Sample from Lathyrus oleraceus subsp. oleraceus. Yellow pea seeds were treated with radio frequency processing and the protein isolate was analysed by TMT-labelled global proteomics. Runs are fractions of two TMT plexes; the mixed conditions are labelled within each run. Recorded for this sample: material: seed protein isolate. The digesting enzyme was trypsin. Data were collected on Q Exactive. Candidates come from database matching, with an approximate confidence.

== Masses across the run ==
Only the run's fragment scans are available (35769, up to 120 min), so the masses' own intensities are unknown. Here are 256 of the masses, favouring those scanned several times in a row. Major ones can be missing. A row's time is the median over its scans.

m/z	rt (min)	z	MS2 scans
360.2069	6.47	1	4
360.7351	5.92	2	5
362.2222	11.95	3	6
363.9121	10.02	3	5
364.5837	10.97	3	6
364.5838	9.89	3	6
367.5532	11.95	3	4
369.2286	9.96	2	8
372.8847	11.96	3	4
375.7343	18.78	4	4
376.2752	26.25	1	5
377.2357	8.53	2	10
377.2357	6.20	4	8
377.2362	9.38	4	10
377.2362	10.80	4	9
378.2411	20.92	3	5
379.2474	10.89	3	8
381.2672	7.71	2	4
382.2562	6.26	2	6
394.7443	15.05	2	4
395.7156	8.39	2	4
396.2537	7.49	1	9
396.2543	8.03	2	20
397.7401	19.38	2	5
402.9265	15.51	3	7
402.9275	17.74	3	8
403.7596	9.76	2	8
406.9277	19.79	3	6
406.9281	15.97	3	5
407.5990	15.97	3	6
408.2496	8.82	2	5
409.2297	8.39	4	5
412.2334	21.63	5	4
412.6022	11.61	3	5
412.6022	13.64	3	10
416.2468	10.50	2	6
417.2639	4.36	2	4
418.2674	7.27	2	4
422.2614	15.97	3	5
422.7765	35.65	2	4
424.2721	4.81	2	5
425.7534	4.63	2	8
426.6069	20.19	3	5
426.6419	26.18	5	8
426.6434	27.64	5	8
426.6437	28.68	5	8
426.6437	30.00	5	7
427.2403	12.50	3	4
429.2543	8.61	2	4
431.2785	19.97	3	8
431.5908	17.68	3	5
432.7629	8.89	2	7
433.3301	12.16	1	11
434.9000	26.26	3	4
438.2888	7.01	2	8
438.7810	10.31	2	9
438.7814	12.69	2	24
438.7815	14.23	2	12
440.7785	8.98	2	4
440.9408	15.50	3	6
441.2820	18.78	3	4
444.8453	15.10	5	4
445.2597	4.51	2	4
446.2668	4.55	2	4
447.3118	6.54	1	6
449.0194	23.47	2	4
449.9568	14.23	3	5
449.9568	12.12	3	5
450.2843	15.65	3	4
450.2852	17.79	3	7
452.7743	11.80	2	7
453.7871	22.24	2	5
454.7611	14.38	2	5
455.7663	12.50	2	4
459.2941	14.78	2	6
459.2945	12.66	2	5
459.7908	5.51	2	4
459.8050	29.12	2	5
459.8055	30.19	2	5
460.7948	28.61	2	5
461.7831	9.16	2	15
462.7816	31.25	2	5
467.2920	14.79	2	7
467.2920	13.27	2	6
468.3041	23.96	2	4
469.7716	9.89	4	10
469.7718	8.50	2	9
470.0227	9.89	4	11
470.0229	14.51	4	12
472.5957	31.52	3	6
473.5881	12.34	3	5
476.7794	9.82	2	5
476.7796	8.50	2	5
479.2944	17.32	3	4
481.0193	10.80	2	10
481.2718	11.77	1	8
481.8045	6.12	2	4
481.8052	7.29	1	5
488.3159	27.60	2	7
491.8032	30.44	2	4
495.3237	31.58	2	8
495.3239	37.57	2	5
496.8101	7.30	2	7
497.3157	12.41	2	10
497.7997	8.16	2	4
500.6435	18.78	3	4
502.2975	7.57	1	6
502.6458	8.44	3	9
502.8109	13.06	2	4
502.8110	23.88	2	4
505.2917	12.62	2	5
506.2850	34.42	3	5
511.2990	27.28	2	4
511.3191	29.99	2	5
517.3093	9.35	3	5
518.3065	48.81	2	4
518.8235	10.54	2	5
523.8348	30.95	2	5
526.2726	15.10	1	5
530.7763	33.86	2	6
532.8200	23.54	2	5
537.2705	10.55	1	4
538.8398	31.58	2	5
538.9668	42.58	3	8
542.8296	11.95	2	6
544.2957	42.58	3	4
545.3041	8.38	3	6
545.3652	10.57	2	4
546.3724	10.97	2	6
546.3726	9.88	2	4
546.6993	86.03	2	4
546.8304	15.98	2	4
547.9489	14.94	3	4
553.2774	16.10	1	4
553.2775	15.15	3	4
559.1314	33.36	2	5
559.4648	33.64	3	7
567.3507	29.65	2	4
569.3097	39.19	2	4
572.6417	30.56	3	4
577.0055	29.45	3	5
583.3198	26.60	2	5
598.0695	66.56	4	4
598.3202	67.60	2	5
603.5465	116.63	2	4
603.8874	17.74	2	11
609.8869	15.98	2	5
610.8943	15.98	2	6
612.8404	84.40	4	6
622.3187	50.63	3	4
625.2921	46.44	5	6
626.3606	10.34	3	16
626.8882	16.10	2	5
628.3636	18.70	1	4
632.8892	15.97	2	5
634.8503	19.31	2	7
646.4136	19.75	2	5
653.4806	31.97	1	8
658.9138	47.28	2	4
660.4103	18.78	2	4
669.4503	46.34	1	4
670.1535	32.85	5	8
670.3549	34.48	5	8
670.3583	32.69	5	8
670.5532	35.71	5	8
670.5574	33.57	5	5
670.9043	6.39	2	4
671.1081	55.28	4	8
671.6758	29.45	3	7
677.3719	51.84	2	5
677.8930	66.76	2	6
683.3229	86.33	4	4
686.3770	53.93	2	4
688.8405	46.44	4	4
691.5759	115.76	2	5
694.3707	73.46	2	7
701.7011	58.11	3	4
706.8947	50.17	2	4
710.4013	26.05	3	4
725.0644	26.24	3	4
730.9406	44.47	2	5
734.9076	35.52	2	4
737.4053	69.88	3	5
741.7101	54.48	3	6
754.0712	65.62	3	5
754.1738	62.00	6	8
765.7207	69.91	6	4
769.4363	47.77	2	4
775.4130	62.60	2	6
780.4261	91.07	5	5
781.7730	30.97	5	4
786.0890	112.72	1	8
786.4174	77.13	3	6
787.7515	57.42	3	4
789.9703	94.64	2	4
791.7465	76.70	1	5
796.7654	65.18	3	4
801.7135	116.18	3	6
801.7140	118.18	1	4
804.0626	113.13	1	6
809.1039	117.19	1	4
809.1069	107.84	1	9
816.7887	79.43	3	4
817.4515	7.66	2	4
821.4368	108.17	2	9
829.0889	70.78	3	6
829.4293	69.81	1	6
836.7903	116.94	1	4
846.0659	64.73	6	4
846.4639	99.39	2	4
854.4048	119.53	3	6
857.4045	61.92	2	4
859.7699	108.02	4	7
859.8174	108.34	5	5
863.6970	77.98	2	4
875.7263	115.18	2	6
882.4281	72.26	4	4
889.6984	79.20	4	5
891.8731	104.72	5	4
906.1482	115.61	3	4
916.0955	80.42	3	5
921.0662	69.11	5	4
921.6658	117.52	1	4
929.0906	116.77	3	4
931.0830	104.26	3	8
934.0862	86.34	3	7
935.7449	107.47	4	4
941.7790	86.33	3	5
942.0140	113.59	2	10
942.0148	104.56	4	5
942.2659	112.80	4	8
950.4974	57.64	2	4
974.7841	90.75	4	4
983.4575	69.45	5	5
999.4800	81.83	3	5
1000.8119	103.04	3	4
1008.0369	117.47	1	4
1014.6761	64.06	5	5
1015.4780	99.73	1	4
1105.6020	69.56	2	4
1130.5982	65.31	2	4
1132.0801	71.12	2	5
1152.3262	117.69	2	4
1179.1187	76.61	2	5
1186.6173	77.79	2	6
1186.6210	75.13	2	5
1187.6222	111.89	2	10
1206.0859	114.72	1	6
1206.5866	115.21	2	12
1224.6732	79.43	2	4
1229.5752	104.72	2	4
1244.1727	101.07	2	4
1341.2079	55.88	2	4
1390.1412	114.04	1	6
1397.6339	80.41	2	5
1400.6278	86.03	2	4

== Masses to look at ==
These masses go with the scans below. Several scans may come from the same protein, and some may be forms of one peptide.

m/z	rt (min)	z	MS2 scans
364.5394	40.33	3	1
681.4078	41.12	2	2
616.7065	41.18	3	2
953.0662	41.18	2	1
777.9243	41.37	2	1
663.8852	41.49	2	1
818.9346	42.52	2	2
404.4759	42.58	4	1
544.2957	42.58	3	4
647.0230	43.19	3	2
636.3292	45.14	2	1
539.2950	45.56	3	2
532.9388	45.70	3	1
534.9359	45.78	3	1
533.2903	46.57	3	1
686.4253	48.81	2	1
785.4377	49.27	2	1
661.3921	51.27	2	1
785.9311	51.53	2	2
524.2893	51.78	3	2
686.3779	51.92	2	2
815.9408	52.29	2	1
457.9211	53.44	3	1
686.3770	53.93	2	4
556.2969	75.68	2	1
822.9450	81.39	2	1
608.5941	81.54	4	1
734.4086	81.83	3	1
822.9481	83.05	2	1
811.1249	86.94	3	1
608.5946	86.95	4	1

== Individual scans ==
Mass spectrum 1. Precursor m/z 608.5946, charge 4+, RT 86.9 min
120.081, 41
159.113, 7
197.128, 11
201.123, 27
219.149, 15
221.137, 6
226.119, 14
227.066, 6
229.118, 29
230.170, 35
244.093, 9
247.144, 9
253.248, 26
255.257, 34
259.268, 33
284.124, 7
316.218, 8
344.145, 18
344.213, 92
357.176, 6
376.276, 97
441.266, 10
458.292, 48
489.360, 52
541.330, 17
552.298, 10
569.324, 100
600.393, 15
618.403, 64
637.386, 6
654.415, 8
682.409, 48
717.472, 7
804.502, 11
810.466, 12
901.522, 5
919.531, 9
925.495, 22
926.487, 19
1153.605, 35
Top hit: [TMT6plex]-NPQLQDLDIFVN[Deamidated]SVEIK[TMT6plex] 95%
Peak annotations:
120.081 immonium F
201.123 internal DL-CO
219.149 internal FV-CO
226.119 internal PQ
229.118 internal DL
230.170 tag ion
244.093 internal QD
247.144 internal FV
316.218 a(1)
344.145 internal DLD
344.213 b(1)
357.176 internal LQD
376.276 y(1)
441.266 b(2)
489.360 y(2)
541.330 a(3)
552.298 b(3)-NH3
569.324 b(3)
600.393 y(3)-H2O
618.403 y(3)
654.415 a(4)
682.409 b(4)
717.472 y(4)
804.502 y(5)
810.466 b(5)
901.522 y(6)-H2O
919.531 y(6)
925.495 b(6)
1153.605 b(8)

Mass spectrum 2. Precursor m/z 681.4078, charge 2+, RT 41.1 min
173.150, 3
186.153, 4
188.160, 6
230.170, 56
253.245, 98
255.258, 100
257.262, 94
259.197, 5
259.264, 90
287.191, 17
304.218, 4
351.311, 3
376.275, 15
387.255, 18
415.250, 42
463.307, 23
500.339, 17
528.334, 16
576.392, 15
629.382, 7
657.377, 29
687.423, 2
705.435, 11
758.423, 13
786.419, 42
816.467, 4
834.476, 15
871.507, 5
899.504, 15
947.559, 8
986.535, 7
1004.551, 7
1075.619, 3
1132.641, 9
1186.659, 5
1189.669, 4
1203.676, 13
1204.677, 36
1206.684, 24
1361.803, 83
Top hit: [TMT6plex]-GQIEELSK[TMT6plex] 99%
Peak annotations:
230.170 tag ion
259.197 a(1)
287.191 b(1)
376.275 y(1)
387.255 a(2)
415.250 b(2)
463.307 y(2)
500.339 a(3)
528.334 b(3)
576.392 y(3)
629.382 a(4)
657.377 b(4)
687.423 y(4)-H2O
705.435 y(4)
758.423 a(5)
786.419 b(5)
816.467 y(5)-H2O
834.476 y(5)
871.507 a(6)
899.504 b(6)
947.559 y(6)
986.535 b(7)
1075.619 y(7)
1361.803 prec

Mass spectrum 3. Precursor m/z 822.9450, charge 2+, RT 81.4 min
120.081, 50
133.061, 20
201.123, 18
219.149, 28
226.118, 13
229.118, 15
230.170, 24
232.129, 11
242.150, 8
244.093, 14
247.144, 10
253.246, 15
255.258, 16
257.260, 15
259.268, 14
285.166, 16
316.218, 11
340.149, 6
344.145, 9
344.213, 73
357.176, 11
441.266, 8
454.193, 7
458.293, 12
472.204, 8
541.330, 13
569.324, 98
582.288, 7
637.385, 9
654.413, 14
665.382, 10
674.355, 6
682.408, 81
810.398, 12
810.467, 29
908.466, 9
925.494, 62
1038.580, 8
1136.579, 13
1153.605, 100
Against scan 1, the neutral mass is about 786.47 Da lighter. The peaks in common include scan 1's b(1), b(2), b(3), b(4), b(5), b(6) and b(8). Shifted by that mass: that scan's y(6) to 133.061 (y(1) here).
Top hit: [TMT6plex]-NPQLQDLDIFVN 99%
Peak annotations:
120.081 immonium F
133.061 y(1)
201.123 internal DL-CO
219.149 internal FV-CO
226.118 internal PQ
229.118 internal DL
230.170 tag ion
232.129 y(2)
242.150 internal QL
244.093 internal QD
247.144 internal FV
316.218 a(1)
344.145 internal DLD
344.213 b(1)
357.176 internal LQD
441.266 b(2)
472.204 internal QDLD
541.330 a(3)
569.324 b(3)
582.288 internal PQLQD
654.413 a(4)
665.382 b(4)-NH3
682.408 b(4)
810.467 b(5)
908.466 b(6)-NH3
925.494 b(6)
1038.580 b(7)
1136.579 b(8)-NH3
1153.605 b(8)

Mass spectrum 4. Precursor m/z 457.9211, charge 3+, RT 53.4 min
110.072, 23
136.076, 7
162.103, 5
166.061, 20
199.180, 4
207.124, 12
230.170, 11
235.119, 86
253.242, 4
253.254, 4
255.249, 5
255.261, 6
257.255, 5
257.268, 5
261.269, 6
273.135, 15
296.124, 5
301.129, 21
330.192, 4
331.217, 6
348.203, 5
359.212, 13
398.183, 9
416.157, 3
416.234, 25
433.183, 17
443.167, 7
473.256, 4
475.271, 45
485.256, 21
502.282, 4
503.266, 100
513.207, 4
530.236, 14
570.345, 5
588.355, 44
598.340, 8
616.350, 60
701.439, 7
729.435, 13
Top hit: [TMT6plex]-EGSLLLPHYN 50%; else [TMT6plex]-EGSILLPHYN 50%
Peak annotations for the leading candidate:
110.072 immonium H
136.076 immonium Y
207.124 internal PH-CO
230.170 tag ion
235.119 internal PH
273.135 internal HY-CO
296.124 y(2)
301.129 internal HY
331.217 a(1)
348.203 internal LPH
359.212 b(1)
398.183 internal PHY
416.157 y(3)-NH3
416.234 b(2)
433.183 y(3)
475.271 a(3)
485.256 b(3)-H2O
503.266 b(3)
513.207 y(4)-NH3
530.236 y(4)
588.355 a(4)
598.340 b(4)-H2O
616.350 b(4)
701.439 a(5)
729.435 b(5)

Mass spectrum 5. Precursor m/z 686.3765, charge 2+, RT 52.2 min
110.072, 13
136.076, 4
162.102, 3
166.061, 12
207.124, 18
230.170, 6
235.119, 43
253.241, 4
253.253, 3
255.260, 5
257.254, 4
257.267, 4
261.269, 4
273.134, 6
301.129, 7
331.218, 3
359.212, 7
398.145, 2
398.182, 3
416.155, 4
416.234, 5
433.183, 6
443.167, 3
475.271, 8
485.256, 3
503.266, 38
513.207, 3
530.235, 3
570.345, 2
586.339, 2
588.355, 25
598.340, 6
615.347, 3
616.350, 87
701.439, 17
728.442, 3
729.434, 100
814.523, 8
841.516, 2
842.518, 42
Top hit: [TMT6plex]-EGSLLLPHYN 50%; else [TMT6plex]-EGSILLPHYN 50%
Peak annotations for the leading candidate:
110.072 immonium H
136.076 immonium Y
207.124 internal PH-CO
230.170 tag ion
235.119 internal PH
273.134 internal HY-CO
301.129 internal HY
331.218 a(1)
359.212 b(1)
398.182 internal PHY
416.155 y(3)-NH3
416.234 b(2)
433.183 y(3)
475.271 a(3)
485.256 b(3)-H2O
503.266 b(3)
513.207 y(4)-NH3
530.235 y(4)
588.355 a(4)
598.340 b(4)-H2O
616.350 b(4)
701.439 a(5)
729.434 b(5)
814.523 a(6)
842.518 b(6)

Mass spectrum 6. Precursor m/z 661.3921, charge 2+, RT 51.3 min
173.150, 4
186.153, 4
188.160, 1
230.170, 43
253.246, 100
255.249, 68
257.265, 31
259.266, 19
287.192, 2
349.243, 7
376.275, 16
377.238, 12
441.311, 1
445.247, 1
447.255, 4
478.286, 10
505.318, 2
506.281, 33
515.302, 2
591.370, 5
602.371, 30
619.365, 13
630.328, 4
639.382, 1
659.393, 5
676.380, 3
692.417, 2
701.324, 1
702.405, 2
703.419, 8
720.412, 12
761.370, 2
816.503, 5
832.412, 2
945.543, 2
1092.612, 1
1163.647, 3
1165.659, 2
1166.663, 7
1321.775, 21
Top hit: [TMT6plex]-FEITPEK[TMT6plex] 50%; else [TMT6plex]-FELTPEK[TMT6plex] 50%
Peak annotations for the leading candidate:
230.170 tag ion
349.243 a(1)
376.275 y(1)
377.238 b(1)
478.286 a(2)
505.318 y(2)
506.281 b(2)
591.370 a(3)
602.371 y(3)
619.365 b(3)
692.417 a(4)
702.405 b(4)-H2O
703.419 y(4)
720.412 b(4)
816.503 y(5)
945.543 y(6)
1321.775 prec

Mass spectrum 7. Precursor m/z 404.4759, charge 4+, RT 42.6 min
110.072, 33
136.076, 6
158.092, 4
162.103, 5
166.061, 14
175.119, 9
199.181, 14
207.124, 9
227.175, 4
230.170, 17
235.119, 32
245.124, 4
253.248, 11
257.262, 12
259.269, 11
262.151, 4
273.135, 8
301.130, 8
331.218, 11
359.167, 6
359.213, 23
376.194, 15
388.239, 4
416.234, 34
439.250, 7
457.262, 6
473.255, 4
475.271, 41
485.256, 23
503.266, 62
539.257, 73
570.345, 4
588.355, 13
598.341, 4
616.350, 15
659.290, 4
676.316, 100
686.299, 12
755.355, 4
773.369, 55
Top hit: [TMT6plex]-EGSLLLPHYNSR 50%; else [TMT6plex]-EGSILLPHYNSR 50%
Peak annotations for the leading candidate:
110.072 immonium H
136.076 immonium Y
158.092 y(1)-NH3
175.119 y(1)
199.181 internal LL-CO
207.124 internal PH-CO
227.175 internal LL
230.170 tag ion
235.119 internal PH
245.124 y(2)-NH3
262.151 y(2)
273.135 internal HY-CO
301.130 internal HY
331.218 a(1)
359.167 y(3)-NH3
359.213 b(1)
376.194 y(3)
388.239 a(2)
416.234 b(2)
475.271 a(3)
485.256 b(3)-H2O
503.266 b(3)
539.257 y(4)
588.355 a(4)
598.341 b(4)-H2O
616.350 b(4)
659.290 y(5)-NH3
676.316 y(5)
755.355 y(6)-H2O
773.369 y(6)

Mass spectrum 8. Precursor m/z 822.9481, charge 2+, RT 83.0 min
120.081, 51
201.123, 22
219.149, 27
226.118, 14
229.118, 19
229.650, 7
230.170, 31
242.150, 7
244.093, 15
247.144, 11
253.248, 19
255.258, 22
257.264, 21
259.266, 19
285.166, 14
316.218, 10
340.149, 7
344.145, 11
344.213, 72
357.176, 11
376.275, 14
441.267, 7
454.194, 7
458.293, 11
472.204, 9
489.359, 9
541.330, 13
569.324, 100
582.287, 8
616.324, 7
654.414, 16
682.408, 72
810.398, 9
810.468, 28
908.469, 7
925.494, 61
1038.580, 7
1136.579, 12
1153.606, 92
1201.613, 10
Same precursor as scan 3, but 2 min later. Recurring here: scan 3's b(1), b(2), b(3), b(4), b(5), b(6), b(7) and b(8).
Top hit: [TMT6plex]-NPQLQDLDIFVN 99%
Peak annotations:
120.081 immonium F
201.123 internal DL-CO
219.149 internal FV-CO
226.118 internal PQ
229.118 internal DL
230.170 tag ion
242.150 internal QL
244.093 internal QD
247.144 internal FV
316.218 a(1)
344.145 internal DLD
344.213 b(1)
357.176 internal LQD
441.267 b(2)
472.204 internal QDLD
541.330 a(3)
569.324 b(3)
582.287 internal PQLQD
654.414 a(4)
682.408 b(4)
810.468 b(5)
908.469 b(6)-NH3
925.494 b(6)
1038.580 b(7)
1136.579 b(8)-NH3
1153.606 b(8)

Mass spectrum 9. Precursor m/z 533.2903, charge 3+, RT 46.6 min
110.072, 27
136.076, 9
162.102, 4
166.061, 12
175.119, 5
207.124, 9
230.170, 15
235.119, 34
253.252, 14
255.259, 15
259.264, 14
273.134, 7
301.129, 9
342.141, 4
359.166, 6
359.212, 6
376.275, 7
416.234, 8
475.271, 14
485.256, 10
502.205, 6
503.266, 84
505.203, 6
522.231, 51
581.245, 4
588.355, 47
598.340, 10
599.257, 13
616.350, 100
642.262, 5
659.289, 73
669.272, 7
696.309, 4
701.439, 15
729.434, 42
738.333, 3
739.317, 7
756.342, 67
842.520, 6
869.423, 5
Top hit: [TMT6plex]-EGSLLLPHYN[Ammonia-loss]SR 35%; else [TMT6plex]-EGSILLPHYN[Ammonia-loss]SR 35%
Peak annotations for the leading candidate:
110.072 immonium H
136.076 immonium Y
175.119 y(1)
207.124 internal PH-CO
230.170 tag ion
235.119 internal PH
273.134 internal HY-CO
301.129 internal HY
342.141 y(3)-NH3
359.166 y(3)
359.212 b(1)
416.234 b(2)
475.271 a(3)
485.256 b(3)-H2O
503.266 b(3)
505.203 y(4)-NH3
522.231 y(4)
588.355 a(4)
598.340 b(4)-H2O
616.350 b(4)
642.262 y(5)-NH3
659.289 y(5)
701.439 a(5)
729.434 b(5)
738.333 y(6)-H2O
739.317 y(6)-NH3
756.342 y(6)
842.520 b(6)
869.423 y(7)

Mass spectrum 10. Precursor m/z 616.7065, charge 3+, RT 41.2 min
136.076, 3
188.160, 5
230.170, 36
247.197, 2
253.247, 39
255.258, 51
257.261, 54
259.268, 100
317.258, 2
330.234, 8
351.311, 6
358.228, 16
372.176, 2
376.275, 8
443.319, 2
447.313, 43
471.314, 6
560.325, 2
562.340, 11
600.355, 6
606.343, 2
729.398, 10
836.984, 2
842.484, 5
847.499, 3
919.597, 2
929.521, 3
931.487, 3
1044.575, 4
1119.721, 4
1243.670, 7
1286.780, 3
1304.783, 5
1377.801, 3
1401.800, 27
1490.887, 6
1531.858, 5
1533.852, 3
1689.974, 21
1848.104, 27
Top hit: [TMT6plex]-QLEELSK[TMT6plex]N[Deamidated]AK[TMT6plex] 50%; else [TMT6plex]-QIEELSK[TMT6plex]N[Deamidated]AK[TMT6plex] 50%
Peak annotations for the leading candidate:
230.170 tag ion
330.234 a(1)
358.228 b(1)
372.176 internal LEE
376.275 y(1)
443.319 a(2)
447.313 y(2)
471.314 b(2)
560.325 internal SK[TMT6plex]N[Deamidated]
562.340 y(3)
600.355 b(3)
729.398 b(4)
842.484 b(5)
919.597 y(4)
929.521 b(6)
1119.721 y(6)
1286.780 b(7)
1377.801 y(8)
1401.800 b(8)
1490.887 y(9)
1848.104 prec

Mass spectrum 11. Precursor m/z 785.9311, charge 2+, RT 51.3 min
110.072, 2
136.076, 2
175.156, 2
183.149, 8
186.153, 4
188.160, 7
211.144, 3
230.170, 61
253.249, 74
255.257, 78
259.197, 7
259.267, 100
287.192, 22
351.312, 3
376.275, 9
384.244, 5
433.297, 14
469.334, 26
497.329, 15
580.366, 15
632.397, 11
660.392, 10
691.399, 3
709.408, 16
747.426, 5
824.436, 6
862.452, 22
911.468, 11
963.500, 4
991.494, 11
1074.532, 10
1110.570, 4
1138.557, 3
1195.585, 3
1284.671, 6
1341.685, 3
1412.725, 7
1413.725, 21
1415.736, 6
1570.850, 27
Top hit: [TMT6plex]-GPIYSN[Deamidated]EFGK[TMT6plex] 99%
Peak annotations:
136.076 immonium Y
230.170 tag ion
259.197 a(1)
287.192 b(1)
376.275 y(1)
384.244 b(2)
433.297 y(2)
469.334 a(3)
497.329 b(3)
580.366 y(3)
632.397 a(4)
660.392 b(4)
691.399 y(4)-H2O
709.408 y(4)
747.426 b(5)
824.436 y(5)
862.452 b(6)
911.468 y(6)
963.500 a(7)
991.494 b(7)
1074.532 y(7)
1110.570 a(8)
1138.557 b(8)
1195.585 b(9)
1284.671 y(9)
1570.850 prec

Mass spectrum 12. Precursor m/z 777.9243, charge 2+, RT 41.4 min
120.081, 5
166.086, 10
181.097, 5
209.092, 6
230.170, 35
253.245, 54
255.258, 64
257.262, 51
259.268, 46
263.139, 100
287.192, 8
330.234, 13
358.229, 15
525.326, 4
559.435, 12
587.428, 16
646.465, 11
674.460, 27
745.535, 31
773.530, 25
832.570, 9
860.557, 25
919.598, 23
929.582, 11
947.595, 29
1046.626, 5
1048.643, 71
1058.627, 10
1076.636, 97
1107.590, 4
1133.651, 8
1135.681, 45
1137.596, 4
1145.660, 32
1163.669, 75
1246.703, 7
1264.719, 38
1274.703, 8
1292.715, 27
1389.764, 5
Top hit: [TMT6plex]-K[TMT6plex]SVSSESEPF 99%
Peak annotations:
120.081 immonium F
166.086 y(1)
230.170 tag ion
263.139 y(2)
559.435 a(1)
587.428 b(1)
646.465 a(2)
674.460 b(2)
745.535 a(3)
773.530 b(3)
832.570 a(4)
860.557 b(4)
919.598 a(5)
929.582 b(5)-H2O
947.595 b(5)
1048.643 a(6)
1058.627 b(6)-H2O
1076.636 b(6)
1135.681 a(7)
1145.660 b(7)-H2O
1163.669 b(7)
1264.719 a(8)
1274.703 b(8)-H2O
1292.715 b(8)
1389.764 b(9)

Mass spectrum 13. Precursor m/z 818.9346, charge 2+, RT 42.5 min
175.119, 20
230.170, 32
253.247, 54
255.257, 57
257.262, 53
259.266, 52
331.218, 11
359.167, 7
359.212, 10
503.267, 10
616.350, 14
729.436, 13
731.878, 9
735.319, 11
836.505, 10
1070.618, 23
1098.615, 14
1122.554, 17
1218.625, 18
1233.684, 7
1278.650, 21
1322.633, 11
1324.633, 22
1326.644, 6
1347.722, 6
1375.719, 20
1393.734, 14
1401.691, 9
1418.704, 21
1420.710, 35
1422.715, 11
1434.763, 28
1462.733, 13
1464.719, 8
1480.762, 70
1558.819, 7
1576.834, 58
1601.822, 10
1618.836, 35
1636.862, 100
Top hit: unknown

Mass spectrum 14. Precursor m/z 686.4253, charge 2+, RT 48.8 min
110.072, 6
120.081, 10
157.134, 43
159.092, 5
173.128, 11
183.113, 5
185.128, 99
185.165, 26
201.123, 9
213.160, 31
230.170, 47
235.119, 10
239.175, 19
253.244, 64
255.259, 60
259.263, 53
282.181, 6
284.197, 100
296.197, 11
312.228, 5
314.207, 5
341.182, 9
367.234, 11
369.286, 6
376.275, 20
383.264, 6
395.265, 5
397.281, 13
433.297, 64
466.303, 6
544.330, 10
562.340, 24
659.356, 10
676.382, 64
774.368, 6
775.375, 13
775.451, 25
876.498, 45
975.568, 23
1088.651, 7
Top hit: AIVIVTVNEGK[TMT6plex] 99%
Peak annotations:
157.134 a(2)
173.128 internal VT-CO
183.113 internal VT-H2O
185.128 b(2)
185.165 internal IV-CO
201.123 internal VT
213.160 internal IV
230.170 tag ion
284.197 b(3)
296.197 internal IVT-H2O
312.228 internal VIV
314.207 internal IVT
369.286 a(4)
376.275 y(1)
397.281 b(4)
433.297 y(2)
544.330 y(3)-H2O
562.340 y(3)
659.356 y(4)-NH3
676.382 y(4)
775.451 y(5)
876.498 y(6)
975.568 y(7)
1088.651 y(8)

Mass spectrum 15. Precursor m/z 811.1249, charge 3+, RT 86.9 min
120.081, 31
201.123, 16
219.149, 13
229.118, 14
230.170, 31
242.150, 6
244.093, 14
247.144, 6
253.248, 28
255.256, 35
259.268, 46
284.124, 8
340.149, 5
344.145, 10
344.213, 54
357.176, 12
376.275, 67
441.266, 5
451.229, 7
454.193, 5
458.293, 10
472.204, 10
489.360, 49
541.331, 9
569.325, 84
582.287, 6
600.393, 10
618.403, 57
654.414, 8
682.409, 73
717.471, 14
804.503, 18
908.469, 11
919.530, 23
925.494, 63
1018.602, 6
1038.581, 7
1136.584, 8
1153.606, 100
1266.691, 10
The same neutral mass as scan 1, at another charge and at about the same time. Recurring here: that scan's b(6), b(8), y(1), y(2), y(3), y(4), y(5) and y(6).
Top hit: [TMT6plex]-NPQLQDLDIFVN[Deamidated]SVEIK[TMT6plex] 99%
Peak annotations:
120.081 immonium F
201.123 internal DL-CO
219.149 internal FV-CO
229.118 internal DL
230.170 tag ion
242.150 internal QL
244.093 internal QD
247.144 internal FV
344.145 internal DLD
344.213 b(1)
357.176 internal LQD
376.275 y(1)
441.266 b(2)
472.204 internal QDLD
489.360 y(2)
541.331 a(3)
569.325 b(3)
582.287 internal PQLQD
600.393 y(3)-H2O
618.403 y(3)
654.414 a(4)
682.409 b(4)
717.471 y(4)
804.503 y(5)
908.469 b(6)-NH3
919.530 y(6)
925.494 b(6)
1018.602 y(7)
1038.581 b(7)
1136.584 b(8)-NH3
1153.606 b(8)
1266.691 b(9)

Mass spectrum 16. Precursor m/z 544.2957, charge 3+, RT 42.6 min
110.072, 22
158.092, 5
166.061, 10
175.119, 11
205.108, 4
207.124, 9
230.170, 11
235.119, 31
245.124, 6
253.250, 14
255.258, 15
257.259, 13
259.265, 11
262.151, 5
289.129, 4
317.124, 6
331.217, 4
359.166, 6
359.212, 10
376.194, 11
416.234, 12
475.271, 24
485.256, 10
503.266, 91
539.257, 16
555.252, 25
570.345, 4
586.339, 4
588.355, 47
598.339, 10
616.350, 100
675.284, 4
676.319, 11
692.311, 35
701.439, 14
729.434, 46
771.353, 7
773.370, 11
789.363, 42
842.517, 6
Top hit: [TMT6plex]-EGSLLLPH[Oxidation]YNSR 35%; else [TMT6plex]-EGSILLPH[Oxidation]YNSR 35%
Peak annotations for the leading candidate:
110.072 immonium H
158.092 y(1)-NH3
175.119 y(1)
230.170 tag ion
245.124 y(2)-NH3
262.151 y(2)
289.129 internal H[Oxidation]Y-CO
317.124 internal H[Oxidation]Y
331.217 a(1)
359.166 y(3)-NH3
359.212 b(1)
376.194 y(3)
416.234 b(2)
475.271 a(3)
485.256 b(3)-H2O
503.266 b(3)
539.257 y(4)
588.355 a(4)
598.339 b(4)-H2O
616.350 b(4)
675.284 y(5)-NH3
692.311 y(5)
701.439 a(5)
729.434 b(5)
771.353 y(6)-H2O
789.363 y(6)
842.517 b(6)

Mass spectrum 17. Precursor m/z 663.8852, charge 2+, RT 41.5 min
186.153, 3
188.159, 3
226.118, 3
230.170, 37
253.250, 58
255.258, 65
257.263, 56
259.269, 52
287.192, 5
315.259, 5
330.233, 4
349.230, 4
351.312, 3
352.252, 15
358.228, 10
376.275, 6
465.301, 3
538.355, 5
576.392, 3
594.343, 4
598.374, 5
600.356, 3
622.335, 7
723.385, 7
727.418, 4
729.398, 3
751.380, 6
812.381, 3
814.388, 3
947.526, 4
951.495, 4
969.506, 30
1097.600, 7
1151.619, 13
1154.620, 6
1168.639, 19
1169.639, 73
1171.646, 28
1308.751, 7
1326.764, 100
Top hit: [TMT6plex]-QLEELSK[TMT6plex] with a sodium ion in place of a proton (+21.982 Da); the site is not settled 20%; else [TMT6plex]-QIEELSK[TMT6plex] with a sodium ion in place of a proton (+21.982 Da) (unlocalised) 20%
Peak annotations for the leading candidate:
230.170 tag ion
330.233 a(1)
358.228 b(1)
376.275 y(1)
576.392 y(3)
600.356 b(3)
723.385 a(4)
727.418 y(4)
751.380 b(4)
951.495 b(6)
1326.764 prec

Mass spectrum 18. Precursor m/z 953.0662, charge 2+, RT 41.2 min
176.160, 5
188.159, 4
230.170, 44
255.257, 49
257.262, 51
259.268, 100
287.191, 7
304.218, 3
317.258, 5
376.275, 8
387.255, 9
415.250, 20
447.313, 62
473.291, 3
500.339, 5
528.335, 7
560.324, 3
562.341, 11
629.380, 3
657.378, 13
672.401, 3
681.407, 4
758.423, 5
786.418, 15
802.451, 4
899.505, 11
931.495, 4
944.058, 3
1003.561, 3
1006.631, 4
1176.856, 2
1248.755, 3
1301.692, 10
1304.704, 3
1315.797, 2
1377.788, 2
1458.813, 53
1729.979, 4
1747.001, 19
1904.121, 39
Against scan 2, the neutral mass is about 543.32 Da heavier. Recurring here: scan 2's b(1), b(2), b(3), b(4), b(5), b(6) and y(1). Shifted by that mass: scan 2's y(2) to 1006.631 (y(5) here), y(4) to 1248.755 (y(7) here), y(5) to 1377.788 (y(8) here).
Top hit: [TMT6plex]-GQIEELSK[TMT6plex]N[Deamidated]AK[TMT6plex] 99%
Peak annotations:
230.170 tag ion
287.191 b(1)
376.275 y(1)
387.255 a(2)
415.250 b(2)
447.313 y(2)
500.339 a(3)
528.335 b(3)
560.324 internal SK[TMT6plex]N[Deamidated]
562.341 y(3)
629.380 a(4)
657.378 b(4)
672.401 b(8)++
758.423 a(5)
786.418 b(5)
899.505 b(6)
944.058 prec-H2O++
1006.631 y(5)
1248.755 y(7)
1377.788 y(8)
1458.813 b(9)

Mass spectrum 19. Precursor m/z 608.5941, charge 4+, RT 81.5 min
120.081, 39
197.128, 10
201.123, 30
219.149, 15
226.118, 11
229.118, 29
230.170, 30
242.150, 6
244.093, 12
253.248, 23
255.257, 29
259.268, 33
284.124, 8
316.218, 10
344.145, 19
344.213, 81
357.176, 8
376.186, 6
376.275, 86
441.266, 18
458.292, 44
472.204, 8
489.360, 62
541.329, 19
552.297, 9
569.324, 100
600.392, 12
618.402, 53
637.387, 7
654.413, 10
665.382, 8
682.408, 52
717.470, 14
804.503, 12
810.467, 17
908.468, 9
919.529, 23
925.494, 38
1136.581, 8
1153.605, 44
Same precursor as scan 1, but 5 min earlier. The peaks in common include that scan's b(6), b(8), y(1), y(2), y(3), y(4), y(5) and y(6).
Top hit: [TMT6plex]-NPQLQDLDIFVN[Deamidated]SVEIK[TMT6plex] 98%
Peak annotations:
120.081 immonium F
201.123 internal DL-CO
226.118 internal PQ
229.118 internal DL
230.170 tag ion
242.150 internal QL
244.093 internal QD
316.218 a(1)
344.145 internal DLD
344.213 b(1)
357.176 internal LQD
376.186 internal DIF
376.275 y(1)
441.266 b(2)
472.204 internal QDLD
489.360 y(2)
541.329 a(3)
552.297 b(3)-NH3
569.324 b(3)
600.392 y(3)-H2O
618.402 y(3)
654.413 a(4)
665.382 b(4)-NH3
682.408 b(4)
717.470 y(4)
804.503 y(5)
810.467 b(5)
908.468 b(6)-NH3
919.529 y(6)
925.494 b(6)
1136.581 b(8)-NH3
1153.605 b(8)

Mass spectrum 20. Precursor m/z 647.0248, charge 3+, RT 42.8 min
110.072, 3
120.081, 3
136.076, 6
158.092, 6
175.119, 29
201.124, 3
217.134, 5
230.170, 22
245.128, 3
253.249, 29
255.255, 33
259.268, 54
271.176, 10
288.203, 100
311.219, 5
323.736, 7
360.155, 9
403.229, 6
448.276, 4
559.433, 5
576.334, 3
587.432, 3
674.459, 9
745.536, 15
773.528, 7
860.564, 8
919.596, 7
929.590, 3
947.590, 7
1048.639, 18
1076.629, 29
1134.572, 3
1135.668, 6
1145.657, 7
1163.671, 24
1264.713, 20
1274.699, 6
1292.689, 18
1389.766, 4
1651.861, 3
Compared with scan 12, this peptide measures about 384.22 Da heavier. Shared peaks include that scan's b(2), b(3), b(4), b(5), b(6), b(7), b(8) and b(9).
Top hit: [TMT6plex]-K[TMT6plex]SVSSESEPFN[Deamidated]LR 99%
Peak annotations:
120.081 immonium F
158.092 y(1)-NH3
175.119 y(1)
217.134 internal PF-CO
230.170 tag ion
245.128 internal PF
271.176 y(2)-NH3
288.203 y(2)
360.155 internal PFN[Deamidated]
403.229 y(3)
559.433 a(1)
587.432 b(1)
674.459 b(2)
745.536 a(3)
773.528 b(3)
860.564 b(4)
919.596 a(5)
929.590 b(5)-H2O
947.590 b(5)
1048.639 a(6)
1076.629 b(6)
1135.668 a(7)
1145.657 b(7)-H2O
1163.671 b(7)
1264.713 a(8)
1274.699 b(8)-H2O
1292.689 b(8)
1389.766 b(9)
1651.861 b(11)

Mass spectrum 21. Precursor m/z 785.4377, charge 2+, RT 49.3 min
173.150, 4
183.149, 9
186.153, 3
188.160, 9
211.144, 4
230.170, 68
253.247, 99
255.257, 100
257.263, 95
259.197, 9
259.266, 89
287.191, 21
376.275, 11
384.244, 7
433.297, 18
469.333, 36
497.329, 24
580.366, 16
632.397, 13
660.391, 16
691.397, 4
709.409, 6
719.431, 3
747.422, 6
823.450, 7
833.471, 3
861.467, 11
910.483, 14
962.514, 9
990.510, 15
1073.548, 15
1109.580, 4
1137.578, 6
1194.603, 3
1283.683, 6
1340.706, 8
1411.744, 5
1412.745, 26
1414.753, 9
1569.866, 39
Compared with scan 11, this peptide measures about 0.99 Da lighter. Recurring here: scan 11's b(2), b(3), b(4), b(5), y(1), y(2), y(3) and y(4). Moved by the same mass: that scan's b(6) to 861.467, b(7) to 990.510, b(8) to 1137.578, b(9) to 1194.603, y(5) to 823.450.
Top hit: [TMT6plex]-GPIYSNEFGK[TMT6plex] 99%
Peak annotations:
230.170 tag ion
259.197 a(1)
287.191 b(1)
376.275 y(1)
384.244 b(2)
433.297 y(2)
469.333 a(3)
497.329 b(3)
580.366 y(3)
632.397 a(4)
660.391 b(4)
691.397 y(4)-H2O
709.409 y(4)
719.431 a(5)
747.422 b(5)
823.450 y(5)
833.471 a(6)
861.467 b(6)
910.483 y(6)
962.514 a(7)
990.510 b(7)
1073.548 y(7)
1109.580 a(8)
1137.578 b(8)
1194.603 b(9)
1283.683 y(9)
1569.866 prec

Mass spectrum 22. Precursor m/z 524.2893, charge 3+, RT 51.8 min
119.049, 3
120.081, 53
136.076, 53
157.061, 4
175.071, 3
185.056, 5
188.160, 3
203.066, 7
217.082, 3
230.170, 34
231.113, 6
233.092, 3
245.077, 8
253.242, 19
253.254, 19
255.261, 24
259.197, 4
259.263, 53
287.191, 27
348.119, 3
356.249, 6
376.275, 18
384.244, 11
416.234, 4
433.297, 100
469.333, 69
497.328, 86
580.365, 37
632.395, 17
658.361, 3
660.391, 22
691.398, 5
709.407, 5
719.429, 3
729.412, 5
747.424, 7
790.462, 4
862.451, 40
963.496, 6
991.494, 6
The same neutral mass as scan 11, at another charge and at about the same time. Recurring here: scan 11's b(4), b(5), b(6), b(7), y(1), y(2), y(3) and y(4).
Top hit: [TMT6plex]-GPIYSN[Deamidated]EFGK[TMT6plex] 99%
Peak annotations:
120.081 immonium F
136.076 immonium Y
175.071 internal SN[Deamidated]-CO
185.056 internal SN[Deamidated]-H2O
203.066 internal SN[Deamidated]
217.082 internal N[Deamidated]E-CO
230.170 tag ion
245.077 internal N[Deamidated]E
259.197 a(1)
287.191 b(1)
356.249 a(2)
376.275 y(1)
384.244 b(2)
433.297 y(2)
469.333 a(3)
497.328 b(3)
580.365 y(3)
632.395 a(4)
660.391 b(4)
691.398 y(4)-H2O
709.407 y(4)
719.429 a(5)
729.412 b(5)-H2O
747.424 b(5)
862.451 b(6)
963.496 a(7)
991.494 b(7)

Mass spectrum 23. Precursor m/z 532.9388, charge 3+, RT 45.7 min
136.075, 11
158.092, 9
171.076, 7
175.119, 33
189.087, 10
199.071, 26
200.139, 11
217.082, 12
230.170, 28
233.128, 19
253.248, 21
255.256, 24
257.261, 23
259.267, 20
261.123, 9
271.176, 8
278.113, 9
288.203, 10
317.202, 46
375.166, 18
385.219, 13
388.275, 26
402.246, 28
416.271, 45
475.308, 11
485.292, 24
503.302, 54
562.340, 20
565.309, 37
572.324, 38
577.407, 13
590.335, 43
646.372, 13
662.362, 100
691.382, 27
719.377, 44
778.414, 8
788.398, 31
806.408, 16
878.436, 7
Top hit: [TMT6plex]-SVSSESEP[Oxidation]FNLR 65%
Peak annotations:
158.092 y(1)-NH3
175.119 y(1)
189.087 internal SE-CO
199.071 internal SE-H2O
217.082 internal SE
230.170 tag ion
233.128 internal P[Oxidation]F-CO
261.123 internal P[Oxidation]F
271.176 y(2)-NH3
288.203 y(2)
317.202 b(1)
375.166 internal P[Oxidation]FN
385.219 y(3)-NH3
388.275 a(2)
402.246 y(3)
416.271 b(2)
475.308 a(3)
485.292 b(3)-H2O
503.302 b(3)
562.340 a(4)
572.324 b(4)-H2O
590.335 b(4)
662.362 y(5)
691.382 a(5)
719.377 b(5)
778.414 a(6)
788.398 b(6)-H2O
806.408 b(6)
878.436 y(7)

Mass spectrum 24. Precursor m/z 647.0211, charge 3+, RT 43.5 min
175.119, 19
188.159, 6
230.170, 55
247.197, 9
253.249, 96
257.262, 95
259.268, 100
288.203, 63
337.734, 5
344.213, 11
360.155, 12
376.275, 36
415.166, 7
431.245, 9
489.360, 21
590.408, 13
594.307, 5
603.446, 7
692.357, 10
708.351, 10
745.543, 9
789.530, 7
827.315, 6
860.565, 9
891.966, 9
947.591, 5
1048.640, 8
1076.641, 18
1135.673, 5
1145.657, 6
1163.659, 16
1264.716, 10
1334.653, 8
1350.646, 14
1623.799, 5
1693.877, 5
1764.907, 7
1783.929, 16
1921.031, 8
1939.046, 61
Same precursor as scan 20. The peaks in common include scan 20's b(4), b(5), b(6), b(7), y(1) and y(2).
Top hit: [TMT6plex]-K[TMT6plex]SVSSESEPFN[Deamidated]LR 95%
Peak annotations:
175.119 y(1)
230.170 tag ion
288.203 y(2)
337.734 b(2)++
745.543 a(3)
860.565 b(4)
947.591 b(5)
1048.640 a(6)
1076.641 b(6)
1135.673 a(7)
1145.657 b(7)-H2O
1163.659 b(7)
1939.046 prec

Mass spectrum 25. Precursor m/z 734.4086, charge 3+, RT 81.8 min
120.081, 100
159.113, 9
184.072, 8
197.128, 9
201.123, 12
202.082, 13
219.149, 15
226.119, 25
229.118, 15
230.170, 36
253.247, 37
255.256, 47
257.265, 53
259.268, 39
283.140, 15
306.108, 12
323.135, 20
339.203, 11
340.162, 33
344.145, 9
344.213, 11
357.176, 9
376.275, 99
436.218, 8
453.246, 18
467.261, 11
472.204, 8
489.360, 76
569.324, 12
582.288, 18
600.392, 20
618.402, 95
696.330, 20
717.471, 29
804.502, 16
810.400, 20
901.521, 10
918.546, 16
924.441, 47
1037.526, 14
Relative to scan 19, this peptide measures about 230.14 Da lighter. The peaks in common include that scan's y(1), y(2), y(3), y(4) and y(5).
Top hit: NPQLQDLDIFVNSVEIK[TMT6plex] 99%
Peak annotations:
120.081 immonium F
184.072 internal NS-H2O
201.123 internal DL-CO
202.082 internal NS
226.119 internal PQ
229.118 internal DL
230.170 tag ion
323.135 b(3)-NH3
339.203 internal PQL
340.162 b(3)
344.145 internal DLD
357.176 internal LQD
376.275 y(1)
436.218 b(4)-NH3
453.246 b(4)
467.261 internal PQLQ
472.204 internal QDLD
489.360 y(2)
582.288 internal PQLQD
600.392 y(3)-H2O
618.402 y(3)
696.330 b(6)
717.471 y(4)
804.502 y(5)
901.521 y(6)-NH3
918.546 y(6)
924.441 b(8)
1037.526 b(9)

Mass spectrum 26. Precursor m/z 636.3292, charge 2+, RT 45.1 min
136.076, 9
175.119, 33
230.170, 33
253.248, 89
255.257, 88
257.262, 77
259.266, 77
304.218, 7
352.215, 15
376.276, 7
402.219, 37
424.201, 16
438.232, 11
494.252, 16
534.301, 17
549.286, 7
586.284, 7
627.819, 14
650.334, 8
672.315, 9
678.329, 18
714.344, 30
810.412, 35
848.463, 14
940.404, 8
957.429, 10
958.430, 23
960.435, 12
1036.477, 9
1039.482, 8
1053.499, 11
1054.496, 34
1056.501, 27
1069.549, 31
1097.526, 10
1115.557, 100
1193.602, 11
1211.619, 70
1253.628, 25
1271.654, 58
Top hit: no peptide assigned

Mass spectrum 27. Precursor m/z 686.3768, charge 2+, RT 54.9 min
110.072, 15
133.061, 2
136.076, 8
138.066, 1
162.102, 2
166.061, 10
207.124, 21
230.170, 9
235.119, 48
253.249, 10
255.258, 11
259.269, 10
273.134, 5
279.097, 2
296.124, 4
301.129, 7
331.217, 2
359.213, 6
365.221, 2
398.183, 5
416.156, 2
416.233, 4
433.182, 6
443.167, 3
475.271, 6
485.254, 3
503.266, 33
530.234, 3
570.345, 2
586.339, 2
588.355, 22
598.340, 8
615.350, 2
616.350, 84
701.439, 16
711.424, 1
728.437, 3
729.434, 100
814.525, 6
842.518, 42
Top hit: [TMT6plex]-EGSLLLPHYN 50%; else [TMT6plex]-EGSILLPHYN 50%
Peak annotations for the leading candidate:
110.072 immonium H
133.061 y(1)
136.076 immonium Y
207.124 internal PH-CO
230.170 tag ion
235.119 internal PH
273.134 internal HY-CO
279.097 y(2)-NH3
296.124 y(2)
301.129 internal HY
331.217 a(1)
359.213 b(1)
398.183 internal PHY
416.156 y(3)-NH3
416.233 b(2)
433.182 y(3)
475.271 a(3)
485.254 b(3)-H2O
503.266 b(3)
530.234 y(4)
588.355 a(4)
598.340 b(4)-H2O
616.350 b(4)
701.439 a(5)
711.424 b(5)-H2O
729.434 b(5)
814.525 a(6)
842.518 b(6)

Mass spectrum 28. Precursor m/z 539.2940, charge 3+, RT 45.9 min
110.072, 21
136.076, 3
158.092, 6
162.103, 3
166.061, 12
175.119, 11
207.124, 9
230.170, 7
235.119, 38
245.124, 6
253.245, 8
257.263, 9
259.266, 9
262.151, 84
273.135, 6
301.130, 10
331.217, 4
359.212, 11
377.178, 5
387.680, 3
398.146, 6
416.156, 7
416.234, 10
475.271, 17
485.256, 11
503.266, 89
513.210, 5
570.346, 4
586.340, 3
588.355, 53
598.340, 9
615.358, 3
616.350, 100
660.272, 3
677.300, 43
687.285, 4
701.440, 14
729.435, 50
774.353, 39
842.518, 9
Top hit: [TMT6plex]-EGSLLLPHYN[Deamidated]SR 50%; else [TMT6plex]-EGSILLPHYN[Deamidated]SR 50%
Peak annotations for the leading candidate:
110.072 immonium H
136.076 immonium Y
158.092 y(1)-NH3
175.119 y(1)
207.124 internal PH-CO
230.170 tag ion
235.119 internal PH
245.124 y(2)-NH3
262.151 y(2)
273.135 internal HY-CO
301.130 internal HY
331.217 a(1)
359.212 b(1)
377.178 y(3)
387.680 y(6)++
416.156 internal HYN[Deamidated]
416.234 b(2)
475.271 a(3)
485.256 b(3)-H2O
503.266 b(3)
513.210 internal PHYN[Deamidated]
588.355 a(4)
598.340 b(4)-H2O
616.350 b(4)
660.272 y(5)-NH3
677.300 y(5)
701.440 a(5)
729.435 b(5)
774.353 y(6)
842.518 b(6)

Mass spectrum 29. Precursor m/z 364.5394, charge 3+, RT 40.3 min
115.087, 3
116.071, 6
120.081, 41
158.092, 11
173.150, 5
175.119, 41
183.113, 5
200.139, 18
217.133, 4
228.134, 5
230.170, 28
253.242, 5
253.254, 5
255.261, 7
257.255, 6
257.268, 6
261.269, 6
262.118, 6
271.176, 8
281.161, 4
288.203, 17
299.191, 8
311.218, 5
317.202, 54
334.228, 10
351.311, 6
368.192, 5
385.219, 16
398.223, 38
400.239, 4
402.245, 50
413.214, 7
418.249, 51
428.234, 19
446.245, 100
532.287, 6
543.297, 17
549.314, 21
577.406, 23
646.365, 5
Top hit: [TMT6plex]-SEPFNLR 99%
Peak annotations:
120.081 immonium F
158.092 y(1)-NH3
175.119 y(1)
200.139 internal NL-CO
228.134 internal NL
230.170 tag ion
262.118 internal FN
271.176 y(2)-NH3
288.203 y(2)
317.202 b(1)
385.219 y(3)-NH3
402.245 y(3)
418.249 a(2)
428.234 b(2)-H2O
446.245 b(2)
532.287 y(4)-NH3
543.297 b(3)
549.314 y(4)
646.365 y(5)

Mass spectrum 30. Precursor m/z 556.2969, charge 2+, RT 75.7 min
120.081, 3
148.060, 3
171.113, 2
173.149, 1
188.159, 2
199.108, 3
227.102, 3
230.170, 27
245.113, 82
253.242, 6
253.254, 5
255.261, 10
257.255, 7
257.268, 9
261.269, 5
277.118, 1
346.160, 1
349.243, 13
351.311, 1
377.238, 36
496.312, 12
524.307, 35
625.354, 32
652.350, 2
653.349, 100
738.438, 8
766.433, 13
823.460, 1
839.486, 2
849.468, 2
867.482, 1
Top hit: [TMT6plex]-FFELTPE 50%; else [TMT6plex]-FFEITPE 50%
Peak annotations for the leading candidate:
120.081 immonium F
148.060 y(1)
171.113 internal TP-CO
199.108 internal TP
227.102 y(2)-H2O
230.170 tag ion
245.113 y(2)
277.118 internal FE
346.160 y(3)
349.243 a(1)
377.238 b(1)
496.312 a(2)
524.307 b(2)
625.354 a(3)
653.349 b(3)
738.438 a(4)
766.433 b(4)
839.486 a(5)
849.468 b(5)-H2O
867.482 b(5)

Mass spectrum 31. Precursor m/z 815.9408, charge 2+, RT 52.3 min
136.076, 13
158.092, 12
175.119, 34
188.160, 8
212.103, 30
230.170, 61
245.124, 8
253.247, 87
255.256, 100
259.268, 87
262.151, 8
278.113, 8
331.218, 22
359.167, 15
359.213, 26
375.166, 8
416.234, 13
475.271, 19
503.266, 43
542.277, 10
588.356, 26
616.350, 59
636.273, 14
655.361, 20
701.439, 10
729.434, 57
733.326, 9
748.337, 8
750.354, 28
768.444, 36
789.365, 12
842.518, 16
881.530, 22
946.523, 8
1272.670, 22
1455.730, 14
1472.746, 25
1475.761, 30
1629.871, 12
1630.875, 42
Top hit: [TMT6plex]-EGSLLLPH[Oxidation]YNSR 30%; else [TMT6plex]-EGSLLLP[Oxidation]HYNSR 20%; else [TMT6plex]-EGSILLP[Oxidation]HYNSR 20%
Peak annotations for the leading candidate:
136.076 immonium Y
158.092 y(1)-NH3
175.119 y(1)
230.170 tag ion
245.124 y(2)-NH3
262.151 y(2)
331.218 a(1)
359.167 y(3)-NH3
359.213 b(1)
416.234 b(2)
475.271 a(3)
503.266 b(3)
588.356 a(4)
616.350 b(4)
701.439 a(5)
729.434 b(5)
789.365 y(6)
842.518 b(6)
1272.670 y(11)
1630.875 prec

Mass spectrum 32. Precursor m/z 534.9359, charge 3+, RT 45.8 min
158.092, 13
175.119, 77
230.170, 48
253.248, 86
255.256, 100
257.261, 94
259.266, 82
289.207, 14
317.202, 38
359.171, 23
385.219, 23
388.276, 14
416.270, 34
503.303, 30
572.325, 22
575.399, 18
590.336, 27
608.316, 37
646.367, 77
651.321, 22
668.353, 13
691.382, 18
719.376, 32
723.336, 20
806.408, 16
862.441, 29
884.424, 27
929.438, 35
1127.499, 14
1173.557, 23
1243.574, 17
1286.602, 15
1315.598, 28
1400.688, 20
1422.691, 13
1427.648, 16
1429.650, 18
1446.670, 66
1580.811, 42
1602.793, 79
Relative to scan 29, the neutral mass is about 511.19 Da heavier. Shared peaks include that scan's b(1), y(1) and y(5).
Top hit: [TMT6plex]-SVSSESEPFNLR and a sodium ion in place of a proton (+21.982 Da), position not fixed by the fragments 90%
Peak annotations:
158.092 y(1)-NH3
175.119 y(1)
230.170 tag ion
289.207 a(1)
317.202 b(1)
359.171 internal PFN
385.219 y(3)-NH3
388.276 a(2)
416.270 b(2)
503.303 b(3)
572.325 b(4)-H2O
590.336 b(4)
646.367 y(5)
691.382 a(5)
719.376 b(5)
806.408 b(6)
884.424 y(7)
1286.602 y(11)
1315.598 b(10)
1602.793 prec

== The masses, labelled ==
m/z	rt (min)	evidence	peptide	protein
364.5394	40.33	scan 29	[TMT6plex]-SEPFNLR	Vicilin (P13918)
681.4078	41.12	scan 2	[TMT6plex]-GQIEELSK[TMT6plex]	Vicilin (P13918)
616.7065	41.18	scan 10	[TMT6plex]-QLEELSK[TMT6plex]N[Deamidated]AK[TMT6plex] (I or L uncertain)	Vicilin (P13918)
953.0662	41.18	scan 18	[TMT6plex]-GQIEELSK[TMT6plex]N[Deamidated]AK[TMT6plex]	Vicilin (P13918)
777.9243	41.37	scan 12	[TMT6plex]-K[TMT6plex]SVSSESEPF	Vicilin (P13918)
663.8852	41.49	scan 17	[TMT6plex]-QLEELSK[TMT6plex] + a sodium ion in place of a proton (+21.982 Da) (site open) (only a guess)	Vicilin (P13918), if the peptide is right
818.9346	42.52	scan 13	unassigned	-
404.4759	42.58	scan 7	[TMT6plex]-EGSLLLPHYNSR (I or L uncertain)	Vicilin (P13918)
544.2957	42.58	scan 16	[TMT6plex]-EGSLLLPH[Oxidation]YNSR (only a guess)	Vicilin (P13918), if the peptide is right
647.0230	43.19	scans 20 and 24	[TMT6plex]-K[TMT6plex]SVSSESEPFN[Deamidated]LR	Vicilin (P13918)
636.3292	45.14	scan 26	unassigned	-
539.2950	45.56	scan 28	[TMT6plex]-EGSLLLPHYN[Deamidated]SR (I or L uncertain)	Vicilin (P13918)
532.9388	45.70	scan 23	[TMT6plex]-SVSSESEP[Oxidation]FNLR (uncertain)	Vicilin (P13918), if the peptide is right
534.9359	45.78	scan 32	[TMT6plex]-SVSSESEPFNLR with a sodium ion in place of a proton (+21.982 Da); the site is not settled	Vicilin (P13918)
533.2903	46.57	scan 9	[TMT6plex]-EGSLLLPHYN[Ammonia-loss]SR (only a guess)	Vicilin (P13918), if the peptide is right
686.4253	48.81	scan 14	AIVIVTVNEGK[TMT6plex]	Vicilin (P13918)
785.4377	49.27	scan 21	[TMT6plex]-GPIYSNEFGK[TMT6plex]	Vicilin (P13918)
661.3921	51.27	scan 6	[TMT6plex]-FEITPEK[TMT6plex] (I or L uncertain)	Vicilin (P13918) (or a close relative)
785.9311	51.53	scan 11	[TMT6plex]-GPIYSN[Deamidated]EFGK[TMT6plex]	Vicilin (P13918)
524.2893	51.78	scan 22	[TMT6plex]-GPIYSN[Deamidated]EFGK[TMT6plex]	Vicilin (P13918)
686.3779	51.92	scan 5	[TMT6plex]-EGSLLLPHYN (I or L uncertain)	Vicilin (P13918)
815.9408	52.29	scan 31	[TMT6plex]-EGSLLLPH[Oxidation]YNSR (only a guess)	Vicilin (P13918), if the peptide is right
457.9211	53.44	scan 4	[TMT6plex]-EGSLLLPHYN (I or L uncertain)	Vicilin (P13918)
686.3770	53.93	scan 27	[TMT6plex]-EGSLLLPHYN (I or L uncertain)	Vicilin (P13918)
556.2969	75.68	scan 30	[TMT6plex]-FFELTPE (I or L uncertain)	Vicilin (P13918)
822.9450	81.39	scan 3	[TMT6plex]-NPQLQDLDIFVN	Vicilin (P13918)
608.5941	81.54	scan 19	[TMT6plex]-NPQLQDLDIFVN[Deamidated]SVEIK[TMT6plex]	Vicilin (P13918)
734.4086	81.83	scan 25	NPQLQDLDIFVNSVEIK[TMT6plex]	Vicilin (P13918)
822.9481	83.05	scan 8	[TMT6plex]-NPQLQDLDIFVN	Vicilin (P13918)
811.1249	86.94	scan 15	[TMT6plex]-NPQLQDLDIFVN[Deamidated]SVEIK[TMT6plex]	Vicilin (P13918)
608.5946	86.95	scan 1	[TMT6plex]-NPQLQDLDIFVN[Deamidated]SVEIK[TMT6plex]	Vicilin (P13918)

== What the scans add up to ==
- Scans 1, 2, 3, 4, 5, 6, 7, 8, 10, 11, 12, 14, 15, 18, 19, 20, 21, 22, 24, 25, 27, 28, 29, 30 and 32: 15 peptides of Vicilin (P13918). These scans cover residues 230-240, 245-257 and 260-317 of its 459 residues. 1 of the peptides could also come from a close relative. Scans 9, 16, 17, 23 and 31 may belong here too.